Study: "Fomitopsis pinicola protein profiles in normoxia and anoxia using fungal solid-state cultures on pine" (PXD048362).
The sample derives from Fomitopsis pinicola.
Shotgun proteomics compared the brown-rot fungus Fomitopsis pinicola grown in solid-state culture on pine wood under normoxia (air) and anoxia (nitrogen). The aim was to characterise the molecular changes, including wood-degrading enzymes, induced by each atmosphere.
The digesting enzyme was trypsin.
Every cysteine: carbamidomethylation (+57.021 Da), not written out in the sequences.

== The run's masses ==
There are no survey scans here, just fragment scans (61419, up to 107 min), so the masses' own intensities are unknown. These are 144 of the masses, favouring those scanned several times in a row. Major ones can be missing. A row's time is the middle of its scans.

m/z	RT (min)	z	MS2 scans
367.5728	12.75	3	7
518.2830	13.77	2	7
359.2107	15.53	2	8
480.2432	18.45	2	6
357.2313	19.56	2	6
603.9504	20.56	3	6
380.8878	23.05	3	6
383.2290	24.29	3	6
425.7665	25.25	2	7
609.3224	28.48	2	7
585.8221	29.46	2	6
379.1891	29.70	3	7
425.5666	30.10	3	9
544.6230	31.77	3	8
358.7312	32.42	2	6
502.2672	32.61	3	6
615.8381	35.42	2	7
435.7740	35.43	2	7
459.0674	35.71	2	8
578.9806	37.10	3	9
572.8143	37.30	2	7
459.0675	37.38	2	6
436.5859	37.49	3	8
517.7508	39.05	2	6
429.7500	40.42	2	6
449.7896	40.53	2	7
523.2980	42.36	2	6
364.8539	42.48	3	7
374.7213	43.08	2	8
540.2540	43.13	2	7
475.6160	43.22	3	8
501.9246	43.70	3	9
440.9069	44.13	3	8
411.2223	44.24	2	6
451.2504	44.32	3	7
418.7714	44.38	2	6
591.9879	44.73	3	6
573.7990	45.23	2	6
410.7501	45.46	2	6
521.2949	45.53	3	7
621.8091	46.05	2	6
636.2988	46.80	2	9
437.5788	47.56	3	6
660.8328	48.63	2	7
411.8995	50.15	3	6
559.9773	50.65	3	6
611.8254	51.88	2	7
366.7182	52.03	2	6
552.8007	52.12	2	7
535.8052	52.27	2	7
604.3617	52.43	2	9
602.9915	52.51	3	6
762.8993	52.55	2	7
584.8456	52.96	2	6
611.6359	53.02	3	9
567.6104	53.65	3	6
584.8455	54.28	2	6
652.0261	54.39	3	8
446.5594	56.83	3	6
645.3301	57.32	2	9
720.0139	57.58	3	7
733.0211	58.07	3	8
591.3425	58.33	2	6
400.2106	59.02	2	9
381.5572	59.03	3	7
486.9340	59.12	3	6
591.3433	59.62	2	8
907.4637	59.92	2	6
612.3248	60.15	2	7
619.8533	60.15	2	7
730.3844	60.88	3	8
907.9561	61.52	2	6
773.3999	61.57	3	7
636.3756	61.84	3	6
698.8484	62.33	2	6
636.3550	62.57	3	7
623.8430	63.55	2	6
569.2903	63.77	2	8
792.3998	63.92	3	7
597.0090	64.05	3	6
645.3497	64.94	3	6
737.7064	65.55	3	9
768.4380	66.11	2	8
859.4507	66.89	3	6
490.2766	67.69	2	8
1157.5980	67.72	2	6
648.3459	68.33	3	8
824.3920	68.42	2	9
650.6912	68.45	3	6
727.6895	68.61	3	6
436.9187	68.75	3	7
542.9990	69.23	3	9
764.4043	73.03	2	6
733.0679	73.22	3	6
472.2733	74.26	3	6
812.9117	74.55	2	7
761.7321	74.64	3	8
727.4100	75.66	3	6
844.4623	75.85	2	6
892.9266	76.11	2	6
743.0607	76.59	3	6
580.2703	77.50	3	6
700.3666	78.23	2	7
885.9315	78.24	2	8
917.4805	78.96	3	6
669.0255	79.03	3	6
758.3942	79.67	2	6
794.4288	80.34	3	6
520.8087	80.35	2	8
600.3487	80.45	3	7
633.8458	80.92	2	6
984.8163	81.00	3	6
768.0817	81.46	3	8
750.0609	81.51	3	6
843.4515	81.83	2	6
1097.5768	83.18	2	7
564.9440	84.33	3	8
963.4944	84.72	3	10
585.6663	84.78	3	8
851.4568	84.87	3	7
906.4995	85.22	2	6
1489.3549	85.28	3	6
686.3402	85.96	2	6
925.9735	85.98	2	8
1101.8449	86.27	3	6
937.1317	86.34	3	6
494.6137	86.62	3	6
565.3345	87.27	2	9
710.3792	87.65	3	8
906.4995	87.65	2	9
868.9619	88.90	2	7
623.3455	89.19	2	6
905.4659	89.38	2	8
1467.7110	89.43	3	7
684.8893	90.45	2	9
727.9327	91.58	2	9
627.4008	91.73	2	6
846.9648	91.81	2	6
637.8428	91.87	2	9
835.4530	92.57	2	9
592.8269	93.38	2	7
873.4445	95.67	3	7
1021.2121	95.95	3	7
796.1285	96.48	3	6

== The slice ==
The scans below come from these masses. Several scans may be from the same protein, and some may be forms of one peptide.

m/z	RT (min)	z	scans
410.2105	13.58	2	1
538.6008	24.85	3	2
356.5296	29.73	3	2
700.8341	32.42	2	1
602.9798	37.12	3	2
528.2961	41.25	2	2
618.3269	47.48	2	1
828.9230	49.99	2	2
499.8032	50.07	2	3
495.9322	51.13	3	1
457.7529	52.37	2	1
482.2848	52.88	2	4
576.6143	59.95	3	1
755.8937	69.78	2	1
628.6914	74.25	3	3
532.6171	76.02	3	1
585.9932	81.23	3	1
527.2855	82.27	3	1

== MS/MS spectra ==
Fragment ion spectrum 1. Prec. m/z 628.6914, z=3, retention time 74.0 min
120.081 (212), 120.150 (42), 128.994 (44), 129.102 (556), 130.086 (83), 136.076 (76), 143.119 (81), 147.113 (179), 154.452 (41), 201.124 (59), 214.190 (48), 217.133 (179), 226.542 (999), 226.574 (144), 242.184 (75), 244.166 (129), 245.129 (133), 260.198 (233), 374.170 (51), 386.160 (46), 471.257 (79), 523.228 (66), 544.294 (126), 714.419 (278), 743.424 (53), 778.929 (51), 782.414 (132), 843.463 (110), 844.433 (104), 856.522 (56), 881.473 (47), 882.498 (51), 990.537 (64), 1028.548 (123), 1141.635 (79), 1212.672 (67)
Call: KLTTDLAIFVHNVGDLK
Probability: 0.99
Peak identities: 147.113 is y1+, 260.198 is y2+, 782.414 is y7+, 881.473 is y8+, 1028.548 is y9+, 1141.635 is y10+, 1212.672 is y11+, 242.184 is b2+, 743.424 is b7+, 856.522 is b8+, 129.102 is y1-H2O+, 130.086 is y1-NH3+, 214.190 is a2+, 120.081 is F immonium

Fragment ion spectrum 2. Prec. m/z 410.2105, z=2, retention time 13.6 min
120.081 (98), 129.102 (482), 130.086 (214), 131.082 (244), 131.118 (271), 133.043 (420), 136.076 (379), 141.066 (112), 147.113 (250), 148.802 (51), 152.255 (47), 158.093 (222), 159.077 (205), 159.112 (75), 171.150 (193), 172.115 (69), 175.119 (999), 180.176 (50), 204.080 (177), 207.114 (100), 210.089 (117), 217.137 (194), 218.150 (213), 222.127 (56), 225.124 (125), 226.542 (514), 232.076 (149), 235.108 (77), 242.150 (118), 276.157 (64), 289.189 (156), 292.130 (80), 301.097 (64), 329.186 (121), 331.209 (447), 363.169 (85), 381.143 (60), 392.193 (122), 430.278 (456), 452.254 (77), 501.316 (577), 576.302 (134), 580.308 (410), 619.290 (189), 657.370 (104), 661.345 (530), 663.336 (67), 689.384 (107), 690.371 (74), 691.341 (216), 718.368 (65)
Call: GTCAVGVR
Probability: 0.99
Peak identities: 175.119 is y1+, 331.209 is y3+, 430.278 is y4+, 501.316 is y5+, 661.345 is y6+, 159.077 is b2+, 158.093 is y1-NH3+, 141.066 is b2-H2O+, 301.097 is b3-H2O+, 131.082 is a2+, 133.043 is C(cam) immonium

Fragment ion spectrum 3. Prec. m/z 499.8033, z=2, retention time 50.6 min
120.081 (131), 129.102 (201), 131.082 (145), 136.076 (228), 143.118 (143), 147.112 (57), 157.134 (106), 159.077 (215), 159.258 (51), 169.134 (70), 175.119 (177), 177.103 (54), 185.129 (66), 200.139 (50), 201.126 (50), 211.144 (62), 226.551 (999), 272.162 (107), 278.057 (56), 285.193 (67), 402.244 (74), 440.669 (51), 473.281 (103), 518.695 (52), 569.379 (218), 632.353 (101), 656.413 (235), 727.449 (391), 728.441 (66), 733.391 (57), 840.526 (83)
Call: SALASPLAIR
Probability: 0.99
Peak identities: 175.119 is y1+, 569.379 is y5+, 285.193 is y5++, 656.413 is y6+, 727.449 is y7+, 840.526 is y8+, 159.077 is b2+, 272.162 is b3+, 131.082 is a2+

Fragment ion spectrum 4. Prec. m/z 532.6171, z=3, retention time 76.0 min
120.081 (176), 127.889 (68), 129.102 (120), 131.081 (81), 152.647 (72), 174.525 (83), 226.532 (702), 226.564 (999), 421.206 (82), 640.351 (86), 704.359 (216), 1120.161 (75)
Call: ASLAEVLAHPWM[Oxidation]VR
Probability: 0.60
Peak identities: 704.359 is y5+, 421.206 is y6++, 131.081 is a2+

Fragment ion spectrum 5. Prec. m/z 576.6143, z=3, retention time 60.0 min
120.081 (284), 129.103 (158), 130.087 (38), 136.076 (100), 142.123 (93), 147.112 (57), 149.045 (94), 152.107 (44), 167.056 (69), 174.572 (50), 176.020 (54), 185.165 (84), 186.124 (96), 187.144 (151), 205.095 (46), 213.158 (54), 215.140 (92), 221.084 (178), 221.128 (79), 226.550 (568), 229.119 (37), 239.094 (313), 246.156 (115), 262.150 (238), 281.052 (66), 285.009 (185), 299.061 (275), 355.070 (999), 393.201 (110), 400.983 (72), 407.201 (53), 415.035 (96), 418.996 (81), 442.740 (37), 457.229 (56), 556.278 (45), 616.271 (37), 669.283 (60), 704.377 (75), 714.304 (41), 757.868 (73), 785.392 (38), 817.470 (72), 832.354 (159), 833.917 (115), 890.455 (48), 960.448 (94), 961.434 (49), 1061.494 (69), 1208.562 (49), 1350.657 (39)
Call: LTFGTFTKYEYDSR
Probability: 0.99
Peak identities: 262.150 is y2+, 669.283 is y5+, 832.354 is y6+, 960.448 is y7+, 1061.494 is y8+, 1208.562 is y9+, 215.140 is b2+, 187.144 is a2+, 120.081 is F immonium, 136.076 is Y immonium

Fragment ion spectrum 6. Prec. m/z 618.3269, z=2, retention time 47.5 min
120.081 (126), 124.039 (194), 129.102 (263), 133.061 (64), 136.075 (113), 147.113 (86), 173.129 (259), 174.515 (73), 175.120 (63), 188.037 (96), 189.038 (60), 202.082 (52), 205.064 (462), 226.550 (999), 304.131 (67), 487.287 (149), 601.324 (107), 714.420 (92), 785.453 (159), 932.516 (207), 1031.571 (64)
Call: GM[Oxidation]VFAINPTAAK
Probability: 0.99
Peak identities: 147.113 is y1+, 487.287 is y5+, 601.324 is y6+, 714.420 is y7+, 785.453 is y8+, 932.516 is y9+, 1031.571 is y10+, 205.064 is b2+, 304.131 is b3+, 129.102 is y1-H2O+, 120.081 is F immonium

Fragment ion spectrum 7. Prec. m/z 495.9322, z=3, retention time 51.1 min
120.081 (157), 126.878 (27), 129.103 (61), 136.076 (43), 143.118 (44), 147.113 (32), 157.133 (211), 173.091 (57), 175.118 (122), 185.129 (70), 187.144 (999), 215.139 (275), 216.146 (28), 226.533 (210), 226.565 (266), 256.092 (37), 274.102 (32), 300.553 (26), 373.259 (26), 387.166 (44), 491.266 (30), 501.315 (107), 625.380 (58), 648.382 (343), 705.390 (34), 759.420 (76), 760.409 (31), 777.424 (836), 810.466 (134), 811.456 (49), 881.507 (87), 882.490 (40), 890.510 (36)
Call: ALDSAFAGGATVLHR
Probability: 0.90
Peak identities: 175.118 is y1+, 625.380 is y5+, 810.466 is y8+, 881.507 is y9+, 185.129 is b2+, 157.133 is a2+, 120.081 is F immonium
Likely interfering peptide: TLEFQVVR, 2+, precursor 496.28. Ions: 215.139 is b2+, 373.259 is y3+, 501.315 is y4+, 648.382 is y5+, 777.424 is y6+, 890.510 is y7+

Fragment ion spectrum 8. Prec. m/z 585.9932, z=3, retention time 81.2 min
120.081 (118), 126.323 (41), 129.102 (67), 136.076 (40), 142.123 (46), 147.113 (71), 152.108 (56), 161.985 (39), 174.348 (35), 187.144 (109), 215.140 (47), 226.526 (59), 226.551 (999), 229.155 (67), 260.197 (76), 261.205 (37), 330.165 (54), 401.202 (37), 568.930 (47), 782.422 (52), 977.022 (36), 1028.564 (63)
Relative to scan 1, the neutral mass is about 128.09 Da lighter. The peaks in common include that scan's y1+, y2+, y7+ and y9+.
Call: LTTDLAIFVHNVGDLK
Probability: 0.90
Peak identities: 147.113 is y1+, 260.197 is y2+, 782.422 is y7+, 1028.564 is y9+, 215.140 is b2+, 129.102 is y1-H2O+, 187.144 is a2+, 330.165 is internal TDL, 401.202 is internal TDLA, 120.081 is F immonium

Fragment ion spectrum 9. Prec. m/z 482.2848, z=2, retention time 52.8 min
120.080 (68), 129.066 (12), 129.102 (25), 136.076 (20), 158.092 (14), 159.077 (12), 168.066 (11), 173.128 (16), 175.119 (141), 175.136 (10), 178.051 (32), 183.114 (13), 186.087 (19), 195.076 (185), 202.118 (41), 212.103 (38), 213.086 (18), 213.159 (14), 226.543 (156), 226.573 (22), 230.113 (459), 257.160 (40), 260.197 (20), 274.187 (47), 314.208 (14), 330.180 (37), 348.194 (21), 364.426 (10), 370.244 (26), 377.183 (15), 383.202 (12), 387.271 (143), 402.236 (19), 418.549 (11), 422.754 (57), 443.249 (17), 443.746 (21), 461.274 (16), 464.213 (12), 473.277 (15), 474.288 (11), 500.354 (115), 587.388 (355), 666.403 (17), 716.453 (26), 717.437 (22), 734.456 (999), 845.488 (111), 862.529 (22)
Call: TQFSIIVR
Probability: 0.99
Peak identities: 175.119 is y1+, 274.187 is y2+, 387.271 is y3+, 500.354 is y4+, 587.388 is y5+, 734.456 is y6+, 230.113 is b2+, 377.183 is b3+, 464.213 is b4+, 158.092 is y1-NH3+, 257.160 is y2-NH3+, 370.244 is y3-NH3+, 845.488 is y7-NH3+, 422.754 is y7-H2O++, 212.103 is b2-H2O+, 213.086 is b2-NH3+, 202.118 is a2+, 473.277 is precursor-H2O++, 213.159 is internal IV, 314.208 is internal SII, 330.180 is internal FSI-H2O, 348.194 is internal FSI, 461.274 is internal FSII, 120.080 is F immonium

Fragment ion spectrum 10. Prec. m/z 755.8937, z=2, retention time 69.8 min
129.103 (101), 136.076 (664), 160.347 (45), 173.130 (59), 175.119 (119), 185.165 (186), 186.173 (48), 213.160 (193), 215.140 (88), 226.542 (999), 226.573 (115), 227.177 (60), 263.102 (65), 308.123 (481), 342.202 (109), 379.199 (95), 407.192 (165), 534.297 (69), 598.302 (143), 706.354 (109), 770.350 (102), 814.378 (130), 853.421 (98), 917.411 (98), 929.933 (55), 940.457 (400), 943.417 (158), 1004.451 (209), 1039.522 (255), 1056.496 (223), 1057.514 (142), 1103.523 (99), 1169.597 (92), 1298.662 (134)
Call: LVEILESEPYYR
Probability: 0.99
Peak identities: 175.119 is y1+, 598.302 is y4+, 814.378 is y6+, 943.417 is y7+, 1056.496 is y8+, 1169.597 is y9+, 213.160 is b2+, 342.202 is b3+, 185.165 is a2+, 136.076 is Y immonium
Likely interfering peptide: SGYVVSFGDM[Oxidation]LYR, 2+, precursor 755.36. Ions: 308.123 is b3+, 407.192 is b4+, 770.350 is y6+, 1004.451 is y8+, 1103.523 is y9+

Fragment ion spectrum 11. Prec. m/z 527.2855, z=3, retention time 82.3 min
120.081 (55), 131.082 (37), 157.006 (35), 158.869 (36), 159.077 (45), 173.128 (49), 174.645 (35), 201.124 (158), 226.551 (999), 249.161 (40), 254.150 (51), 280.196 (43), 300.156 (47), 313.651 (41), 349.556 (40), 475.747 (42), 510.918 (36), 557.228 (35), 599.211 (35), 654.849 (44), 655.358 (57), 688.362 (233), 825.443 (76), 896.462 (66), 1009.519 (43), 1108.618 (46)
Call: ASLAEVLAHPWMVR
Probability: 0.90
Peak identities: 688.362 is y5+, 896.462 is y7+, 1108.618 is y9+, 654.849 is y11++, 159.077 is b2+, 254.150 is b3-H2O+, 131.082 is a2+, 300.156 is internal AEV

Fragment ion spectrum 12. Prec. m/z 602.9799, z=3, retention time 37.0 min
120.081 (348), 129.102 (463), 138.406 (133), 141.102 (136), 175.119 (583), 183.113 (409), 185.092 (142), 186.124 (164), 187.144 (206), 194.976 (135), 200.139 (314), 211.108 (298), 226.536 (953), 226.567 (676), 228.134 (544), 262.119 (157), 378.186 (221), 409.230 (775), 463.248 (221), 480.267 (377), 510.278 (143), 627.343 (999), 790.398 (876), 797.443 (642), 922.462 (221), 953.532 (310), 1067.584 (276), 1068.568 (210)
Call: LNPDDGKNGVGIFAPHR
Probability: 0.99
Peak identities: 175.119 is y1+, 409.230 is y3+, 480.267 is y4+, 627.343 is y5+, 797.443 is y7+, 953.532 is y9+, 1067.584 is y10+, 790.398 is y15++, 228.134 is b2+, 463.248 is y4-NH3+, 211.108 is b2-NH3+, 200.139 is a2+, 186.124 is internal GK, 120.081 is F immonium

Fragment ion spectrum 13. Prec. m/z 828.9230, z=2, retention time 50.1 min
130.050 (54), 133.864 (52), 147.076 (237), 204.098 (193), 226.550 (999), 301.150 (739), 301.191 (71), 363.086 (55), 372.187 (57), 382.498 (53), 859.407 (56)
Call: LAATAAGQAAM[Oxidation]LQAAPGQ
Probability: 0.60
Peak identities: 147.076 is y1+, 204.098 is y2+, 301.150 is y3+, 372.187 is y4+, 130.050 is y1-NH3+

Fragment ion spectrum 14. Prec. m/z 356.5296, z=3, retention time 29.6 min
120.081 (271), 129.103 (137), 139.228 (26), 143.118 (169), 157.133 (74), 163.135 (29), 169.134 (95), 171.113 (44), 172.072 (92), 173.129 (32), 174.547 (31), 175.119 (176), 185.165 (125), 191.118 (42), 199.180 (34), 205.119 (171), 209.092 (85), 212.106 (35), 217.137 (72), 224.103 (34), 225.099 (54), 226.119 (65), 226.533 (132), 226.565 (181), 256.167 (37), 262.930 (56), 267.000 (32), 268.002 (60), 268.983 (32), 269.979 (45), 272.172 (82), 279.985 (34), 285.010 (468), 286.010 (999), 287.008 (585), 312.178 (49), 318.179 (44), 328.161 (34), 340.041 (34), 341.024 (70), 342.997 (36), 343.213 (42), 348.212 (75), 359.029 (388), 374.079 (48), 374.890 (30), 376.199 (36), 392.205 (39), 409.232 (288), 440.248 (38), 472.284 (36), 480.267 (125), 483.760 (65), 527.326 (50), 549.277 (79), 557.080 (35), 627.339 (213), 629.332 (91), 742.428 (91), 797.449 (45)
Relative to scan 12, this peptide measures about 739.35 Da lighter. Recurring here: scan 12's y1+, y3+, y4+, y5+ and y7+.
Call: NGVGIFAPHR
Probability: 0.99
Peak identities: 175.119 is y1+, 312.178 is y2+, 409.232 is y3+, 205.119 is y3++, 480.267 is y4+, 627.339 is y5+, 797.449 is y7+, 172.072 is b2+, 328.161 is b4+, 392.205 is y3-NH3+, 440.248 is y8-NH3++, 318.179 is internal GIF, 120.081 is F immonium

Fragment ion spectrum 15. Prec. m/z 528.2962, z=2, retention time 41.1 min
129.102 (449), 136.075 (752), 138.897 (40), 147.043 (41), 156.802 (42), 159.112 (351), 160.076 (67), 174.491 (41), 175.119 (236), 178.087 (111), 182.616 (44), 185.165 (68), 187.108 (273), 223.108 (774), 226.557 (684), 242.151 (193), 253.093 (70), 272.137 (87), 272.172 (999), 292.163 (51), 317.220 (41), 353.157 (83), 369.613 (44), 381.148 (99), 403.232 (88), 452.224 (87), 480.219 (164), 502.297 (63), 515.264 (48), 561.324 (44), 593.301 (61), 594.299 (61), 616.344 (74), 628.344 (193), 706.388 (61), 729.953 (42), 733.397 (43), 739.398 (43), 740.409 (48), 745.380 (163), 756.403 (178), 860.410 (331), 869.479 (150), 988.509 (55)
Call: SVLQLQDPR
Probability: 0.99
Peak identities: 175.119 is y1+, 272.172 is y2+, 515.264 is y4+, 628.344 is y5+, 756.403 is y6+, 869.479 is y7+, 187.108 is b2+, 159.112 is a2+

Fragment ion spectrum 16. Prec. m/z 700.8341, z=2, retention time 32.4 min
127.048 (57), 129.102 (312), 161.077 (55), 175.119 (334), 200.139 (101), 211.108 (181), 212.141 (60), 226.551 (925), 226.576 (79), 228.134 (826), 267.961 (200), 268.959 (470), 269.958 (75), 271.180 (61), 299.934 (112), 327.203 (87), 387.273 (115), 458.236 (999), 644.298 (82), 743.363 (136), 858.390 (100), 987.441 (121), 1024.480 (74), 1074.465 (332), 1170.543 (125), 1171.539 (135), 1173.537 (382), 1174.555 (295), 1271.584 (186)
Call: VQVSEDVADPADR
Probability: 0.99
Peak identities: 175.119 is y1+, 458.236 is y4+, 644.298 is y6+, 743.363 is y7+, 858.390 is y8+, 987.441 is y9+, 1074.465 is y10+, 1173.537 is y11+, 228.134 is b2+, 327.203 is b3+, 211.108 is b2-NH3+, 200.139 is a2+

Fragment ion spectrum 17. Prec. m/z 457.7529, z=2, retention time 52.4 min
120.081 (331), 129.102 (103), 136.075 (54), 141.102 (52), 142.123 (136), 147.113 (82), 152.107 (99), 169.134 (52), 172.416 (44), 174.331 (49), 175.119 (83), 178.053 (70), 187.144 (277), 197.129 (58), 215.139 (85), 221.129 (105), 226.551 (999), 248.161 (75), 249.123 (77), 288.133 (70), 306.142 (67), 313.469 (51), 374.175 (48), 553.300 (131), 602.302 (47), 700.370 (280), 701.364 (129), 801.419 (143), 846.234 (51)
Against scan 5, the neutral mass is about 813.33 Da lighter. Recurring here: scan 5's b2+. Shifted by that mass: that scan's y7+ to 147.113 (y1+ here), y8+ to 248.161 (y2+ here).
Call: LTFGTFTK
Probability: 0.99
Peak identities: 147.113 is y1+, 248.161 is y2+, 553.300 is y5+, 700.370 is y6+, 801.419 is y7+, 215.139 is b2+, 129.102 is y1-H2O+, 197.129 is b2-H2O+, 187.144 is a2+, 120.081 is F immonium

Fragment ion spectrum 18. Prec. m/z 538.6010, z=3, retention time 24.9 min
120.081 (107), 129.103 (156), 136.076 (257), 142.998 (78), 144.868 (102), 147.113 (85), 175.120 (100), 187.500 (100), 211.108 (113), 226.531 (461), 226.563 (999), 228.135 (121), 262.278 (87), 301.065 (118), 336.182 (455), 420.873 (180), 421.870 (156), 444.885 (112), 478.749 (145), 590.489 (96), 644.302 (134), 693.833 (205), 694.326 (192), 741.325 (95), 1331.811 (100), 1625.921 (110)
Call: VQVSEDVADPADRGR
Probability: 0.90
Peak identities: 175.120 is y1+, 336.182 is y6++, 478.749 is y9++, 644.302 is y12++, 693.833 is y13++, 228.135 is b2+, 211.108 is b2-NH3+

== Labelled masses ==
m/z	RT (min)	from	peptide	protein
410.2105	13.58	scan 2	GTCAVGVR	Proteasome subunit alpha type (S8G6Z7)
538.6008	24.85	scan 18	VQVSEDVADPADRGR	Uncharacterized protein (S8EBX1)
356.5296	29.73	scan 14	NGVGIFAPHR	Uncharacterized protein (S8EBX1)
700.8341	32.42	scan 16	VQVSEDVADPADR	Uncharacterized protein (S8EBX1)
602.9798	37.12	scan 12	LNPDDGKNGVGIFAPHR	Uncharacterized protein (S8EBX1)
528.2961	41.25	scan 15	SVLQLQDPR	Proteasome subunit alpha type (S8G6Z7)
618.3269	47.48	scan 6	GM[Oxidation]VFAINPTAAK	Phytocyanin domain-containing protein (S8EG36)
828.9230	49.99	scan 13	LAATAAGQAAM[Oxidation]LQAAPGQ (uncertain)	Proteasome subunit alpha type (S8G6Z7), if the peptide is right
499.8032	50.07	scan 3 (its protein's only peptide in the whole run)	SALASPLAIR	Scaffold protein Nfu/NifU N-terminal domain-containing protein (S8DL02) (rests on one peptide)
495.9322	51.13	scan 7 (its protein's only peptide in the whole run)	ALDSAFAGGATVLHR	ATP-NAD kinase (S8DRS8) (rests on one peptide)
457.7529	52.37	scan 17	LTFGTFTK	Peptidase S8/S53 domain-containing protein (S8EBS2)
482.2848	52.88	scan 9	TQFSIIVR	Uncharacterized protein (S8EBX1)
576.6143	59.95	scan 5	LTFGTFTKYEYDSR	Peptidase S8/S53 domain-containing protein (S8EBS2)
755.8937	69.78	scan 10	LVEILESEPYYR	non-specific serine/threonine protein kinase (S8F5H6)
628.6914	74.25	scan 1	KLTTDLAIFVHNVGDLK	Uncharacterized protein (S8EBX1)
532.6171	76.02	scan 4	ASLAEVLAHPWM[Oxidation]VR (uncertain)	non-specific serine/threonine protein kinase (S8F5H6), if the peptide is right
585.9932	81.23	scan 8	LTTDLAIFVHNVGDLK	Uncharacterized protein (S8EBX1)
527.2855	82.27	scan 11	ASLAEVLAHPWMVR	non-specific serine/threonine protein kinase (S8F5H6)

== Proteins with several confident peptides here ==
- Scans 1, 8, 9, 12, 14, 16 and 18: 7 peptides of Uncharacterized protein (FOMPIDRAFT_1118373, S8EBX1, Fomitopsis schrenkii). These scans cover residues 98-114, 125-132, 146-162 and 319-333 of its 377 residues.
- Scans 2 and 15: 2 peptides of Proteasome subunit alpha type (FOMPIDRAFT_148258, S8G6Z7, Fomitopsis schrenkii). These scans cover residues 31-38 and 51-59 of its 265 residues. Scan 13 may belong here too.
- Scans 5 and 17: 2 peptides of Peptidase S8/S53 domain-containing protein (FOMPIDRAFT_1022793, S8EBS2, Fomitopsis schrenkii). These scans cover residues 164-177 of its 507 residues.
- Scans 10 and 11: 2 peptides of non-specific serine/threonine protein kinase (FOMPIDRAFT_1025177, S8F5H6, Fomitopsis schrenkii). These scans cover residues 292-305 and 349-360 of its 1138 residues. Scan 4 may belong here too.